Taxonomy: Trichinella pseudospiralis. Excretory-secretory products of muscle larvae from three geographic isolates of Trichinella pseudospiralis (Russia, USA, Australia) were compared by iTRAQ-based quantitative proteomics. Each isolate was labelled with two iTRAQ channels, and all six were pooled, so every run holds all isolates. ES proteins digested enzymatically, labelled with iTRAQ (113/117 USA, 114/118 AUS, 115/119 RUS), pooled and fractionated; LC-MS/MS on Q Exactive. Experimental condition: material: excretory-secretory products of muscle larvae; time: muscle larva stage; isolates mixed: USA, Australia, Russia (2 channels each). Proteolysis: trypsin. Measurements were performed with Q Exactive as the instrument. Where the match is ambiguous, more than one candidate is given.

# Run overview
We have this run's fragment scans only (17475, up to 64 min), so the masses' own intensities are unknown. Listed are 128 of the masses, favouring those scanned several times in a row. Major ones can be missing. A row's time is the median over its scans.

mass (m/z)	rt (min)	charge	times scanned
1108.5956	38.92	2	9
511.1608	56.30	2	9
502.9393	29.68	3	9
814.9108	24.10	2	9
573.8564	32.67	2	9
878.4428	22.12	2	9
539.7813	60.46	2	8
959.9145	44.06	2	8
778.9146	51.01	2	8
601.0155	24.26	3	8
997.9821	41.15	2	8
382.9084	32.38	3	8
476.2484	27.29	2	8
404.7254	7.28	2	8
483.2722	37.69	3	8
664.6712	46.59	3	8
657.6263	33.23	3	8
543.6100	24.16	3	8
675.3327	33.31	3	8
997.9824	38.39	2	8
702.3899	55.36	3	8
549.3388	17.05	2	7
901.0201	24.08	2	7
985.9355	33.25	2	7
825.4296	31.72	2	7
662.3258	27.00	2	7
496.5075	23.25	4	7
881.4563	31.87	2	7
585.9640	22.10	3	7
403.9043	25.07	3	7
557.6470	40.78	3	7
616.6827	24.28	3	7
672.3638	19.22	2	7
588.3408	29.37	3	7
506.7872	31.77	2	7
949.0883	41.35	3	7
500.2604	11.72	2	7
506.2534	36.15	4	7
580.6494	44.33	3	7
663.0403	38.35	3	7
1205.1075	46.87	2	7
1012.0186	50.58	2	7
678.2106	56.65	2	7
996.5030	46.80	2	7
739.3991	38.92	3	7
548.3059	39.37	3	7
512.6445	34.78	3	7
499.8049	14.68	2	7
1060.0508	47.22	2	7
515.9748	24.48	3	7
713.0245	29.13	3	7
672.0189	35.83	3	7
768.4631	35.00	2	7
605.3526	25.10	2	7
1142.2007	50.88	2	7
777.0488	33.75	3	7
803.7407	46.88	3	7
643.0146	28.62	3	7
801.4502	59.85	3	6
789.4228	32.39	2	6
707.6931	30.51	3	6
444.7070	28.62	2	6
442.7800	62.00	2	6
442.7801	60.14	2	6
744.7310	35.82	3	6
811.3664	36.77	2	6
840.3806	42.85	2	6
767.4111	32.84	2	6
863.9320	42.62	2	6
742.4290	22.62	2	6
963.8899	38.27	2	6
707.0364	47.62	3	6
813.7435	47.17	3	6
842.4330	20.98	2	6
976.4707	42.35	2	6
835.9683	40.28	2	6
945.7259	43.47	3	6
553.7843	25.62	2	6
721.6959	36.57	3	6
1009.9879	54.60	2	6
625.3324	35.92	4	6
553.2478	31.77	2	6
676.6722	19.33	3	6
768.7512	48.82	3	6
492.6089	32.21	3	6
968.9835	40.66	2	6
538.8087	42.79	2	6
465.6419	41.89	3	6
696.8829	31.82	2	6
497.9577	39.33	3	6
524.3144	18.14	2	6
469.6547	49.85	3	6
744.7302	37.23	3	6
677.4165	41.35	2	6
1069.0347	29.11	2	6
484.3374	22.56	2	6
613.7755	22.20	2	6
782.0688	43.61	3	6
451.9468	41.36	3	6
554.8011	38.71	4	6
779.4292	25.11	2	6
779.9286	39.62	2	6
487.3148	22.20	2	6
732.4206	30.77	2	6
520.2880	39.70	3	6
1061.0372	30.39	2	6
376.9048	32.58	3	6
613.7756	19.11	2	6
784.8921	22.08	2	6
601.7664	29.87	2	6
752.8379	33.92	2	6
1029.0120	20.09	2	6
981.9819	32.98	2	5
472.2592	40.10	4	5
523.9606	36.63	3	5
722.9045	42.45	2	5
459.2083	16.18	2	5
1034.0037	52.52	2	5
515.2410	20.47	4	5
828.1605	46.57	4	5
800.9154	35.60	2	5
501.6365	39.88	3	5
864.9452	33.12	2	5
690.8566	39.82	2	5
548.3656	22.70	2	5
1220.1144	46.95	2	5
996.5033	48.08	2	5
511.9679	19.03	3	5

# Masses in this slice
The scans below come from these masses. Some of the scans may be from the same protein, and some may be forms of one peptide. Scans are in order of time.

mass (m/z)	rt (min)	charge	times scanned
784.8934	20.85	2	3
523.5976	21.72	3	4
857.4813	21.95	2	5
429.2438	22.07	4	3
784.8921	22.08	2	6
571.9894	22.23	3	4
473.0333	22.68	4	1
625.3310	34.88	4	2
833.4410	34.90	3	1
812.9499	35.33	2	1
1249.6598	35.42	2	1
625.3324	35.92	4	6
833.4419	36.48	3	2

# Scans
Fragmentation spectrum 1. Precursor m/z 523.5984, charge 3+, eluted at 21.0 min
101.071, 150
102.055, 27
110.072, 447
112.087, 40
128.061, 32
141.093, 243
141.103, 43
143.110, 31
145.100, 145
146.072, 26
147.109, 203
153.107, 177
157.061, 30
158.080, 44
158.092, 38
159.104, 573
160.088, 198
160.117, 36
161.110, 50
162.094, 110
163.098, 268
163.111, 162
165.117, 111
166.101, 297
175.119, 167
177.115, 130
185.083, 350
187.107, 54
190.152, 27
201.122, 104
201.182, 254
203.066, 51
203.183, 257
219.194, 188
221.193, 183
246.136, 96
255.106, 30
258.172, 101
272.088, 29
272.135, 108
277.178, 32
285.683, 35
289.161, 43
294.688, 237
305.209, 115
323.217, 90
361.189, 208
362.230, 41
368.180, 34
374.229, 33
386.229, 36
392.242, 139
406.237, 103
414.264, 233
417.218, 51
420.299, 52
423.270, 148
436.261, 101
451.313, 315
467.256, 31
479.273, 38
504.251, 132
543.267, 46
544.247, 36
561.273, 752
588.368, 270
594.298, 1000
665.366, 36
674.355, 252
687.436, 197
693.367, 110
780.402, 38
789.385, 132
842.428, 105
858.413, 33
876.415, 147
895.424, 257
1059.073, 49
Peaks accounted for:
mz,ion
175.119,y1+
289.161,y2+
417.218,y3+
504.251,y4+
561.273,y5+
674.355,y6+
789.385,y7+
876.415,y8+
392.242,b1+
479.273,b2+
594.298,b3+
693.367,b4+
780.402,b5+
895.424,b6+
158.092,y1-NH3+
272.135,y2-NH3+
543.267,y5-H2O+
544.247,y5-NH3+
858.413,y8-H2O+
101.071,imm. Q
112.087,imm. R-NH3
305.209,intact tag
Peptide candidates:
#1 (itraq8)-SSDVSDLGSQNR, 99%

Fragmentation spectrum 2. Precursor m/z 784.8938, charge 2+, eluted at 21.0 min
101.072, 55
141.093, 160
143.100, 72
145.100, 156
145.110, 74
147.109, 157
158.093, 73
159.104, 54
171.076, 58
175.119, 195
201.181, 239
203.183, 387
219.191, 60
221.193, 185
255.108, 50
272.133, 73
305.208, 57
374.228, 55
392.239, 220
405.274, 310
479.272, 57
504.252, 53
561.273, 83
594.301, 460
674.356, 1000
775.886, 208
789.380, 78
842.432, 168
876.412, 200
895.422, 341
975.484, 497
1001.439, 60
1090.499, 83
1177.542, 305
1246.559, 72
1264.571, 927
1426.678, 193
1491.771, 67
Same neutral mass as scan 1, in a different charge state and at about the same time. Recurring here: scan 1's b3+, b6+, y1+, y4+, y5+, y6+, y7+ and y8+.
Peaks accounted for:
mz,ion
175.119,y1+
504.252,y4+
561.273,y5+
674.356,y6+
789.380,y7+
876.412,y8+
975.484,y9+
1090.499,y10+
1177.542,y11+
392.239,b1+
479.272,b2+
594.301,b3+
895.422,b6+
158.093,y1-NH3+
272.133,y2-NH3+
775.886,prec-H2O++
101.072,imm. Q
Peptide candidates:
#1 (itraq8)-SSDVSDLGSQNR, 99%

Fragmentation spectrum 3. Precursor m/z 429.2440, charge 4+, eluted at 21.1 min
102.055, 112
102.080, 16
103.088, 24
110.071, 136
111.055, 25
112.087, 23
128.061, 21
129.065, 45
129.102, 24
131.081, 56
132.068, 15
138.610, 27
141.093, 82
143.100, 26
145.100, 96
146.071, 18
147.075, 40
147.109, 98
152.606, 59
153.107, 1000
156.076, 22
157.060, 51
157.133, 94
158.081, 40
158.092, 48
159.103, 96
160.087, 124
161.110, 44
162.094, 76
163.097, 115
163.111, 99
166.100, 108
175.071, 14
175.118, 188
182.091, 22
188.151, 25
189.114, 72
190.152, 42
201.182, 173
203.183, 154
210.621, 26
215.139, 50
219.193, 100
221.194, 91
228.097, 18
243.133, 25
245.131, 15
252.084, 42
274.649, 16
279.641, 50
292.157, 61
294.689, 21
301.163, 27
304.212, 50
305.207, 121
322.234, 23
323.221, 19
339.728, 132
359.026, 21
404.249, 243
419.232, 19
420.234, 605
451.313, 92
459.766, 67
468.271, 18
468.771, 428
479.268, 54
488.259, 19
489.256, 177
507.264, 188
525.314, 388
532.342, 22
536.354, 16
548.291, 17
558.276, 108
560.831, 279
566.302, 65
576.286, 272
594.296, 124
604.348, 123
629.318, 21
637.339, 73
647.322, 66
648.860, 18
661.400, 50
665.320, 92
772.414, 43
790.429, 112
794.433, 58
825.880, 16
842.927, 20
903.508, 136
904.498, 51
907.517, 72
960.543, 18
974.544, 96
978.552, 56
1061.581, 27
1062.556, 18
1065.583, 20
Peaks accounted for:
mz,ion
175.118,y1+
304.212,y2++
339.728,y3++
404.249,y4++
468.771,y5++
525.314,y6++
560.831,y7++
604.348,y8++
420.234,b1+
507.264,b2+
594.296,b3+
158.092,y1-NH3+
459.766,y5-H2O++
489.256,b2-H2O+
576.286,b3-H2O+
647.322,b4-H2O+
479.268,a2+
566.302,a3+
102.055,imm. E
112.087,imm. R-NH3
Peptide candidates:
#1 (itraq8)-DSSALEEAK(itraq8)R, 99%

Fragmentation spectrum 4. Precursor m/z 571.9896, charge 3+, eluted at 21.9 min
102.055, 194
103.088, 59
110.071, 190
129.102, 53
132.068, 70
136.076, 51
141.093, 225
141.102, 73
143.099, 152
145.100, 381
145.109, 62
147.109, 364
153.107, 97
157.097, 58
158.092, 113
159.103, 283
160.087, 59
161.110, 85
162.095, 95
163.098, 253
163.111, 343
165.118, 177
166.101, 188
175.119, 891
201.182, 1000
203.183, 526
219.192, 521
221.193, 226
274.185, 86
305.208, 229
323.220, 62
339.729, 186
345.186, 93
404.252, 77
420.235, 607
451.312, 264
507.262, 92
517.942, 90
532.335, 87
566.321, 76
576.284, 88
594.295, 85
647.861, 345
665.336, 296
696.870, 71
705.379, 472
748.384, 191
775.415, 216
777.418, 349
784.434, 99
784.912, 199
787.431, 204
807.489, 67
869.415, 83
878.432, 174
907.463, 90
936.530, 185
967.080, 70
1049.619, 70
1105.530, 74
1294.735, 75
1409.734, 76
Same neutral mass as scan 3, at another charge. Recurring here: that scan's b1+, b2+, b3+, y1+, y3++ and y4++.
Peaks accounted for:
mz,ion
175.119,y1+
339.729,y3++
807.489,y4+
404.252,y4++
936.530,y5+
1049.619,y6+
1294.735,y9+
647.861,y9++
420.235,b1+
507.262,b2+
594.295,b3+
665.336,b4+
907.463,b6+
158.092,y1-NH3+
576.284,b3-H2O+
566.321,prec-NH3+++
102.055,imm. E
305.208,intact tag
Peptide candidates:
#1 (itraq8)-DSSALEEAK(itraq8)R, 99%

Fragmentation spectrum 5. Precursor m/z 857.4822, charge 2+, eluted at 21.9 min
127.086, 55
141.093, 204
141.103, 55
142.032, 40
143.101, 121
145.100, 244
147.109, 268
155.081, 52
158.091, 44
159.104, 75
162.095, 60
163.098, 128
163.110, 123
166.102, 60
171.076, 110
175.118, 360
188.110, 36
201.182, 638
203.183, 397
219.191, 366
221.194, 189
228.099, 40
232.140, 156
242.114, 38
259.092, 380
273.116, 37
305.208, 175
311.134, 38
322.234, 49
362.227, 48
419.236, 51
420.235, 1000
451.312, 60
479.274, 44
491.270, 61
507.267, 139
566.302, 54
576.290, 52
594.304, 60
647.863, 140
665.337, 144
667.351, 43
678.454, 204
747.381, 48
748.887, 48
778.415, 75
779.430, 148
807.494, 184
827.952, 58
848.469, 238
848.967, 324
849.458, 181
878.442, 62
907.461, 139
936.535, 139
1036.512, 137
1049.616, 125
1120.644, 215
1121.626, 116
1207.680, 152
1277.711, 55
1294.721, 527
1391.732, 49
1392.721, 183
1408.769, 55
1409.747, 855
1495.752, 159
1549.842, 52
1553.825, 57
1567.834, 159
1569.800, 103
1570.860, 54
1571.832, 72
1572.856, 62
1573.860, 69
Same neutral mass as scan 4, in a different charge state and at about the same time. The peaks in common include scan 4's b4+, b6+, y1+, y4+, y5+, y6+, y9+ and y9++.
Peaks accounted for:
mz,ion
175.118,y1+
678.454,y3+
807.494,y4+
936.535,y5+
1049.616,y6+
1120.644,y7+
1207.680,y8+
1294.721,y9+
647.863,y9++
420.235,b1+
507.267,b2+
594.304,b3+
665.337,b4+
778.415,b5+
907.461,b6+
1036.512,b7+
158.091,y1-NH3+
1277.711,y9-NH3+
576.290,b3-H2O+
479.274,a2+
566.302,a3+
848.469,prec-H2O++
848.967,prec-NH3++
305.208,intact tag
Peptide candidates:
#1 (itraq8)-DSSALEEAK(itraq8)R, 99%

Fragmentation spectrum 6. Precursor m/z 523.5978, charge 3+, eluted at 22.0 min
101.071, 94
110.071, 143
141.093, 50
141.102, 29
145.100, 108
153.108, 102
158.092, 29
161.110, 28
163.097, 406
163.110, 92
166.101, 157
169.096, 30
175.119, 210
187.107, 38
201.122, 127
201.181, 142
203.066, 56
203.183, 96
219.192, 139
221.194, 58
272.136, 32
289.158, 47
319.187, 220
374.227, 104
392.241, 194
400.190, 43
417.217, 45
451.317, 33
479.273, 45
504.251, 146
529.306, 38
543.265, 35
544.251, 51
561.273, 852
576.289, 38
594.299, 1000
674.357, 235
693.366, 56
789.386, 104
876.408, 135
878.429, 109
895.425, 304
Same neutral mass as scan 2, in a different charge state. Recurring here: scan 2's b3+, b6+, y1+, y4+, y5+, y6+, y7+ and y8+.
Peaks accounted for:
mz,ion
175.119,y1+
289.158,y2+
417.217,y3+
504.251,y4+
561.273,y5+
674.357,y6+
789.386,y7+
876.408,y8+
392.241,b1+
479.273,b2+
594.299,b3+
693.366,b4+
895.425,b6+
158.092,y1-NH3+
272.136,y2-NH3+
400.190,y3-NH3+
543.265,y5-H2O+
544.251,y5-NH3+
576.289,b3-H2O+
169.096,int. VS-H2O
187.107,int. VS
203.066,int. SD
101.071,imm. Q
Peptide candidates:
#1 (itraq8)-SSDVSDLGSQNR, 99%

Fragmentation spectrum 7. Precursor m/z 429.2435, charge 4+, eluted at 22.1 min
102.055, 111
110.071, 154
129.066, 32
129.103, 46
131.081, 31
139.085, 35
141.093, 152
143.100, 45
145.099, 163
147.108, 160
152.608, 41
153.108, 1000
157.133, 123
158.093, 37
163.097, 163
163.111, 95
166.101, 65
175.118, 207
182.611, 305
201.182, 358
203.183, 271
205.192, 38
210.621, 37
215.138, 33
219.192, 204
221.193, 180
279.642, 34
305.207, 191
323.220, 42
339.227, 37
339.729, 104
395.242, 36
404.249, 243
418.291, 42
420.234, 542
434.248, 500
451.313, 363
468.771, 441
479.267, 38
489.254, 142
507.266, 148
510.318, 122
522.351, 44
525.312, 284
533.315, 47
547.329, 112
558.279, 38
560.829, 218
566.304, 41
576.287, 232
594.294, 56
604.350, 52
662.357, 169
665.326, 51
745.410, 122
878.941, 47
The same precursor as scan 3. Shared peaks include scan 3's b3+, y1+, y3++, y4++, y5++, y6++, y7++ and y8++.
Peaks accounted for:
mz,ion
175.118,y1+
339.729,y3++
404.249,y4++
468.771,y5++
525.312,y6++
560.829,y7++
604.350,y8++
420.234,b1+
507.266,b2+
594.294,b3+
665.326,b4+
158.093,y1-NH3+
395.242,y4-H2O++
489.254,b2-H2O+
576.287,b3-H2O+
479.267,a2+
566.304,a3+
102.055,imm. E
305.207,intact tag
Peptide candidates:
#1 (itraq8)-DSSALEEAK(itraq8)R, 99%

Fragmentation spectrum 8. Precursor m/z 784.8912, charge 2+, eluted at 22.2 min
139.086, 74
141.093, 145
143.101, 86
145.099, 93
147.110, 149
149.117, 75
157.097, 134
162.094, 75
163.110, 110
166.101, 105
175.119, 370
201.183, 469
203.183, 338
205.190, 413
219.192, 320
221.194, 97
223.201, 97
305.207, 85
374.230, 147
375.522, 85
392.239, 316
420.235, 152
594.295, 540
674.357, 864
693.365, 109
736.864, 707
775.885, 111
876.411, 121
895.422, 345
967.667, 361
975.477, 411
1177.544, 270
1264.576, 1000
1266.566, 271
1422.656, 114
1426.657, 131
Same neutral mass as scan 6, at another charge and at about the same time. The peaks in common include that scan's b1+, b3+, b4+, b6+, y1+, y6+ and y8+.
Peaks accounted for:
mz,ion
175.119,y1+
674.357,y6+
876.411,y8+
975.477,y9+
1177.544,y11+
392.239,b1+
594.295,b3+
693.365,b4+
895.422,b6+
775.885,prec-H2O++
Peptide candidates:
#1 (itraq8)-SSDVSDLGSQNR, 90%

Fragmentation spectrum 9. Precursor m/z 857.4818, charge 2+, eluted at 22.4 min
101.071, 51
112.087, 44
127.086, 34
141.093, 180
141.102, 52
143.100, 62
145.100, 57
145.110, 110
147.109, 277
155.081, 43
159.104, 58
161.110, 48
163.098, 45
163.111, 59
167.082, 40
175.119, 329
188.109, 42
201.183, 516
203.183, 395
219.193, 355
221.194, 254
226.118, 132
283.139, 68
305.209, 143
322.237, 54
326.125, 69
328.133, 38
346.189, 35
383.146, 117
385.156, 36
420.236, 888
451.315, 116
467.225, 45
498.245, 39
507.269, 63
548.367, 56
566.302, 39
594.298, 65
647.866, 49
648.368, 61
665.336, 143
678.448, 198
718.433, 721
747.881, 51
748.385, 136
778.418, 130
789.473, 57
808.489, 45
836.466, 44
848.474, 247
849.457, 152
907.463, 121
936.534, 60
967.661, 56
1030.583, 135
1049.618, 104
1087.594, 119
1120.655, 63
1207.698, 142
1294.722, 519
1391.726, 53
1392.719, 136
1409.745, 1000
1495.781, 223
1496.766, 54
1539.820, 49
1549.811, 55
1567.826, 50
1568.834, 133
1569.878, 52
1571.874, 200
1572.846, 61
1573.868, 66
The same precursor as scan 5 and at about the same time. Shared peaks include that scan's y1+, y3+, y5+, y6+, y7+, y8+, y9+ and y9++.
Peaks accounted for:
mz,ion
175.119,y1+
678.448,y3+
936.534,y5+
1049.618,y6+
1120.655,y7+
1207.698,y8+
1294.722,y9+
647.866,y9++
420.236,b1+
507.269,b2+
594.298,b3+
665.336,b4+
778.418,b5+
907.463,b6+
1539.820,b9+
789.473,y4-H2O+
566.302,a3+
848.474,prec-H2O++
112.087,imm. R-NH3
305.209,intact tag
648.368,y9++ isotope
Peptide candidates:
#1 (itraq8)-DSSALEEAK(itraq8)R, 99%

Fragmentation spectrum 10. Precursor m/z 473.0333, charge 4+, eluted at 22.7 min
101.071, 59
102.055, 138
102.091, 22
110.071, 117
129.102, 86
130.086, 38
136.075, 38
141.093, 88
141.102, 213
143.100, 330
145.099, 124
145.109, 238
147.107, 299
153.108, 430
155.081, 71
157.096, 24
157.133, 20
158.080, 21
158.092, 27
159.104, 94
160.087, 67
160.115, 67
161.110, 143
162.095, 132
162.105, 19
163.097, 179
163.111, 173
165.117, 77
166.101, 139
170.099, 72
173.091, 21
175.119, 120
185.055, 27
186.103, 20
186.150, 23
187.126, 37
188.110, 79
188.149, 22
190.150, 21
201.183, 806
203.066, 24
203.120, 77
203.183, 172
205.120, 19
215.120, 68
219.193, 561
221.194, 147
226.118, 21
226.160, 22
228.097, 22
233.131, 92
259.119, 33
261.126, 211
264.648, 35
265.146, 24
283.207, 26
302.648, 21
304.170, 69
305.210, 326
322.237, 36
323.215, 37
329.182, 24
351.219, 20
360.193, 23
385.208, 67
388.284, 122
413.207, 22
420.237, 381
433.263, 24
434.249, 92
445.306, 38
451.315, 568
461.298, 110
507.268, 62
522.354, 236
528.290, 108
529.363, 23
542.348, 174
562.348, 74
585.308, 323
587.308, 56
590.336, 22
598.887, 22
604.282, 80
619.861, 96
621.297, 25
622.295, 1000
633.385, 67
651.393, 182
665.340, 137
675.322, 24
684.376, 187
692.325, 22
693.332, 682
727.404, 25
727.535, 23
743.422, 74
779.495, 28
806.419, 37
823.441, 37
Peaks accounted for:
mz,ion
451.315,y1+
226.160,y1++
522.354,y2+
651.393,y3+
542.348,y4++
598.887,y5++
420.237,b1+
507.268,b2+
622.295,b3+
693.332,b4+
806.419,b5+
619.861,b6++
684.376,b7++
633.385,y3-H2O+
604.282,b3-H2O+
675.322,b4-H2O+
665.340,a4+
102.055,imm. E
305.210,intact tag
Peptide candidates:
#1 (itraq8)-DSDALK(itraq8)EAK(itraq8), 99%

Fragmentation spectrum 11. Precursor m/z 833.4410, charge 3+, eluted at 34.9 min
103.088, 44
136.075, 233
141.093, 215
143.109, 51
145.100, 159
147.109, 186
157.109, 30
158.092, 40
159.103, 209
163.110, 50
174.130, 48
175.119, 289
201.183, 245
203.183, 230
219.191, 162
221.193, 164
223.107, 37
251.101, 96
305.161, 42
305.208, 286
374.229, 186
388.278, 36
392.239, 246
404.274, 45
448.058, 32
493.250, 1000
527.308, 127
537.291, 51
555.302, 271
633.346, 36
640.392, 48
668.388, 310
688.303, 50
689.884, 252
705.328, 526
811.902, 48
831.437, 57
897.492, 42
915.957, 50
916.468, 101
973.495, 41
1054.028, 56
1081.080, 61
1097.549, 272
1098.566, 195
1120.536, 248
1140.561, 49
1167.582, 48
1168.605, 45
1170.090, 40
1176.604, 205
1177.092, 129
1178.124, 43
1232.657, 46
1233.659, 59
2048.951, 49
Peaks accounted for:
mz,ion
175.119,y1+
493.250,y4+
705.328,y6+
633.346,y8++
689.884,y9++
915.957,y13++
1054.028,y15++
392.239,b1+
555.302,b2+
668.388,b3+
831.437,b4+
1120.536,b7+
897.492,b10++
157.109,y1-H2O+
158.092,y1-NH3+
305.161,y2-NH3+
688.303,y6-NH3+
537.291,b2-H2O+
527.308,a2+
640.392,a3+
223.107,int. YS-CO
251.101,int. YS
136.075,imm. Y
305.208,intact tag
Peptide candidates:
#1 (itraq8)-SYIYSSDLQK(itraq8)PDGNFR, 99%

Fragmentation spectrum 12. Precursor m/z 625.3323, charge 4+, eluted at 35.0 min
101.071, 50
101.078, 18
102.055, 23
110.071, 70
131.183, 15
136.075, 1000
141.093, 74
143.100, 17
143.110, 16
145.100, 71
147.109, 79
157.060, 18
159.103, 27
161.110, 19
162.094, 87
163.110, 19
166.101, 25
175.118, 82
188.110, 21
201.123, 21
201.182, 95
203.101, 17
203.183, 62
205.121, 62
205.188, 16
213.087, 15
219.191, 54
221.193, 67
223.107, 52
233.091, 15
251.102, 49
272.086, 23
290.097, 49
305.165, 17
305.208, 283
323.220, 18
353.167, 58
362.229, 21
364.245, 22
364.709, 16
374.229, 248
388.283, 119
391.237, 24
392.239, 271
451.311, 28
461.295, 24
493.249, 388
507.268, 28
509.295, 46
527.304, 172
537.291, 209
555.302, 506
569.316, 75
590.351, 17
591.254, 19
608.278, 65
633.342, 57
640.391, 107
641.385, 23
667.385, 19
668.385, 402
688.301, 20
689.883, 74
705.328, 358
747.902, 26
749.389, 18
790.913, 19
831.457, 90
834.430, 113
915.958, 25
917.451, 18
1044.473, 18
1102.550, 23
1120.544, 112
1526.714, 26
Same neutral mass as scan 11, at another charge and at about the same time. Shared peaks include scan 11's b4+, b7+, y1+, y4+, y6+, y8++, y9++ and y13++.
Peaks accounted for:
mz,ion
175.118,y1+
493.249,y4+
608.278,y5+
705.328,y6+
353.167,y6++
569.316,y7++
633.342,y8++
689.883,y9++
790.913,y11++
834.430,y12++
915.958,y13++
392.239,b1+
555.302,b2+
668.385,b3+
831.457,b4+
1120.544,b7+
305.165,y2-NH3+
591.254,y5-NH3+
688.301,y6-NH3+
537.291,b2-H2O+
364.245,a1+
527.304,a2+
640.391,a3+
213.087,int. PD
223.107,int. YS-CO
233.091,int. YS-H2O
251.102,int. YS
272.086,int. SSD-H2O
290.097,int. SSD
101.071,imm. Q
136.075,imm. Y
305.208,intact tag
Peptide candidates:
#1 (itraq8)-SYIYSSDLQK(itraq8)PDGNFR, 99%

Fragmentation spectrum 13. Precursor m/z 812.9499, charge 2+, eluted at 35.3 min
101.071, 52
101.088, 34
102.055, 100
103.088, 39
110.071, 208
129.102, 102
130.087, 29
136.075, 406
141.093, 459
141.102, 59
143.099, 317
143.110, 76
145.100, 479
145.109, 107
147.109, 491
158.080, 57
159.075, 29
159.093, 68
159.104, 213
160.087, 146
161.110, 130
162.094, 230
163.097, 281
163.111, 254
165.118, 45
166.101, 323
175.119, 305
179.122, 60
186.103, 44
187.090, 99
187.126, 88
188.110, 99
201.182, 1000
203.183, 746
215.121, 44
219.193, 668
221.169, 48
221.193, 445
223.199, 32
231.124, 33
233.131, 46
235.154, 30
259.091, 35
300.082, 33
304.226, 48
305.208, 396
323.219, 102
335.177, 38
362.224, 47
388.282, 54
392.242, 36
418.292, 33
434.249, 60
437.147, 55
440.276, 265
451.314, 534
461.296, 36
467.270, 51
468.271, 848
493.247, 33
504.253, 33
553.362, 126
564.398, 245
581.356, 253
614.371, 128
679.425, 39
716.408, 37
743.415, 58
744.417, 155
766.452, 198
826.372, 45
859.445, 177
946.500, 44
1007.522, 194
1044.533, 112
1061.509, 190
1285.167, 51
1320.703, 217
Peaks accounted for:
mz,ion
451.314,y1+
564.398,y2+
679.425,y3+
766.452,y4+
1044.533,y6+
468.271,b1+
581.356,b2+
744.417,b3+
859.445,b4+
1061.509,b6+
440.276,a1+
553.362,a2+
136.075,imm. Y
305.208,intact tag
Peptide candidates:
#1 (itraq8)-YIYDSDLK(itraq8), 99%

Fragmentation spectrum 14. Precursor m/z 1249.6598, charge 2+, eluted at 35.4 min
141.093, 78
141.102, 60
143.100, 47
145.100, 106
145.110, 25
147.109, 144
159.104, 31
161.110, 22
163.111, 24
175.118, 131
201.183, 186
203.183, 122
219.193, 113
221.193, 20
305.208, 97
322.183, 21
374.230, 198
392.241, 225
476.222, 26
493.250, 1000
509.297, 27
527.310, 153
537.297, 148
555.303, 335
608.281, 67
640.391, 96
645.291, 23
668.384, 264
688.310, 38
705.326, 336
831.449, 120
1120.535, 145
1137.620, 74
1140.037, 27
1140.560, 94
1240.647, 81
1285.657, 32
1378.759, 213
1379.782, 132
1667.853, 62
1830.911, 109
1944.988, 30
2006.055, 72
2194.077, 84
The same neutral mass as scan 11, at another charge. Shared peaks include that scan's b1+, b2+, b3+, b4+, b7+, y1+, y4+ and y6+.
Peaks accounted for:
mz,ion
175.118,y1+
322.183,y2+
493.250,y4+
608.281,y5+
705.326,y6+
1137.620,y7+
1378.759,y9+
1667.853,y12+
1830.911,y13+
392.241,b1+
555.303,b2+
668.384,b3+
831.449,b4+
1120.535,b7+
2006.055,b12+
476.222,y4-NH3+
537.297,b2-H2O+
527.310,a2+
640.391,a3+
1240.647,prec-H2O++
305.208,intact tag
Peptide candidates:
#1 (itraq8)-SYIYSSDLQK(itraq8)PDGNFR, 99%

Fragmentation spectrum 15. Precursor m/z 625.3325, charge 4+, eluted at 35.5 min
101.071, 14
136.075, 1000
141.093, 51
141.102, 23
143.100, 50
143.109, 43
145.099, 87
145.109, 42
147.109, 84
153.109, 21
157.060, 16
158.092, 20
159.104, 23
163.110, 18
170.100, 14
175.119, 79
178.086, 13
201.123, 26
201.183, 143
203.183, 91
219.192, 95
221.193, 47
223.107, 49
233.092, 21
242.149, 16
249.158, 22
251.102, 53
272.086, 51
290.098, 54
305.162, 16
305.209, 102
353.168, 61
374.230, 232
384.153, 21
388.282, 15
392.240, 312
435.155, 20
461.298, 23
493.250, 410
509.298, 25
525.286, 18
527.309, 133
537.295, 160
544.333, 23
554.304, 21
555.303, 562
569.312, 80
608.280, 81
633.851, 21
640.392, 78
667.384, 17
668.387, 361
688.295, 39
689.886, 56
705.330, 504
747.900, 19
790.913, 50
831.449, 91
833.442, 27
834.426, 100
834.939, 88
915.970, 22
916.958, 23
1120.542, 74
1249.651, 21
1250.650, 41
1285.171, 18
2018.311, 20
Same neutral mass as scan 11, in a different charge state. Recurring here: scan 11's b3+, b4+, b7+, y1+, y4+, y6+, y9++ and y13++.
Peaks accounted for:
mz,ion
175.119,y1+
493.250,y4+
608.280,y5+
705.330,y6+
353.168,y6++
569.312,y7++
689.886,y9++
790.913,y11++
834.426,y12++
915.970,y13++
392.240,b1+
555.303,b2+
668.387,b3+
831.449,b4+
1120.542,b7+
158.092,y1-NH3+
305.162,y2-NH3+
688.295,y6-NH3+
537.295,b2-H2O+
527.309,a2+
640.392,a3+
833.442,prec+++
1249.651,prec++
223.107,int. YS-CO
233.092,int. YS-H2O
242.149,int. LQ
251.102,int. YS
272.086,int. SSD-H2O
290.098,int. SSD
101.071,imm. Q
136.075,imm. Y
305.209,intact tag
Peptide candidates:
#1 (itraq8)-SYIYSSDLQK(itraq8)PDGNFR, 99%

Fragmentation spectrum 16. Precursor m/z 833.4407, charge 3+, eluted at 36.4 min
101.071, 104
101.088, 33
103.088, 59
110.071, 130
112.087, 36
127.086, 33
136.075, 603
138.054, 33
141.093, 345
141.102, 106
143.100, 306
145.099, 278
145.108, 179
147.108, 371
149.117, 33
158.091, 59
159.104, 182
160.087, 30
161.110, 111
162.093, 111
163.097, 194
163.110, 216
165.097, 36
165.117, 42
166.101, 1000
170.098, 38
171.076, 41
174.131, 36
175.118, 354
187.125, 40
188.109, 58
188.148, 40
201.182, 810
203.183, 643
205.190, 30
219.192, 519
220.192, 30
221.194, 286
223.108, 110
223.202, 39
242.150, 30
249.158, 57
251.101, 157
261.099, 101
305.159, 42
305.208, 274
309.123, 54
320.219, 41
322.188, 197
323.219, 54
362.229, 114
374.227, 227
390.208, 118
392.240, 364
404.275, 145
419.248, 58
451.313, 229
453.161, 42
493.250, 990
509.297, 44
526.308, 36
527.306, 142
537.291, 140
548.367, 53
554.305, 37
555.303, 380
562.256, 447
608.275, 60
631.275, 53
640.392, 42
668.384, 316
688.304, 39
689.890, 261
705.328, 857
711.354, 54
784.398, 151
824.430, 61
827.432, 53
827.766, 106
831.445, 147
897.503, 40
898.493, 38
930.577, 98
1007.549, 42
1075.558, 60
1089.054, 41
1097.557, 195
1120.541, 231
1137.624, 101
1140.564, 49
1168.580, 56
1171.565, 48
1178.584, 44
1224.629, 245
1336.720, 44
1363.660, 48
The same neutral mass as scan 12, at another charge. Recurring here: scan 12's b3+, b4+, b7+, y1+, y4+, y5+, y6+ and y9++.
Peaks accounted for:
mz,ion
175.118,y1+
322.188,y2+
493.250,y4+
608.275,y5+
705.328,y6+
1137.624,y7+
689.890,y9++
392.240,b1+
555.303,b2+
668.384,b3+
831.445,b4+
1120.541,b7+
897.503,b10++
1089.054,b14++
158.091,y1-NH3+
305.159,y2-NH3+
688.304,y6-NH3+
537.291,b2-H2O+
527.306,a2+
640.392,a3+
827.432,prec-H2O+++
827.766,prec-NH3+++
453.161,int. YSSD
101.071,imm. Q
112.087,imm. R-NH3
136.075,imm. Y
305.208,intact tag
Peptide candidates:
#1 (itraq8)-SYIYSSDLQK(itraq8)PDGNFR, 99%

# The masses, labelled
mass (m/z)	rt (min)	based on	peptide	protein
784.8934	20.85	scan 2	(itraq8)-SSDVSDLGSQNR	Nudix hydrolase 6 (A0A0V1ED69)
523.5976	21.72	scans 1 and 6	(itraq8)-SSDVSDLGSQNR	Nudix hydrolase 6 (A0A0V1ED69)
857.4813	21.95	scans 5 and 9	(itraq8)-DSSALEEAK(itraq8)R	a variant or close relative of BAR domain-containing protein (A0A0V0XQR3)
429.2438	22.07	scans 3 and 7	(itraq8)-DSSALEEAK(itraq8)R	a variant or close relative of BAR domain-containing protein (A0A0V0XQR3)
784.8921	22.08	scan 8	(itraq8)-SSDVSDLGSQNR	Nudix hydrolase 6 (A0A0V1ED69)
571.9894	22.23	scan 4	(itraq8)-DSSALEEAK(itraq8)R	a variant or close relative of BAR domain-containing protein (A0A0V0XQR3)
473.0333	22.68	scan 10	(itraq8)-DSDALK(itraq8)EAK(itraq8)	BAR domain-containing protein (A0A0V0XQR3)
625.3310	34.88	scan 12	(itraq8)-SYIYSSDLQK(itraq8)PDGNFR	BAR domain-containing protein (A0A0V0XQR3)
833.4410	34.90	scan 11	(itraq8)-SYIYSSDLQK(itraq8)PDGNFR	BAR domain-containing protein (A0A0V0XQR3)
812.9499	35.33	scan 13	(itraq8)-YIYDSDLK(itraq8)	a variant or close relative of BAR domain-containing protein (A0A0V0XQR3)
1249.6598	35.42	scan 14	(itraq8)-SYIYSSDLQK(itraq8)PDGNFR	BAR domain-containing protein (A0A0V0XQR3)
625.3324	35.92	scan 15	(itraq8)-SYIYSSDLQK(itraq8)PDGNFR	BAR domain-containing protein (A0A0V0XQR3)
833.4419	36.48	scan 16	(itraq8)-SYIYSSDLQK(itraq8)PDGNFR	BAR domain-containing protein (A0A0V0XQR3)

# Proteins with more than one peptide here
- Scans 3, 4, 5, 7, 9, 10, 11, 12, 13, 14, 15 and 16: 4 peptides of BAR domain-containing protein (T4E_8751, A0A0V0XQR3) or of its close relatives.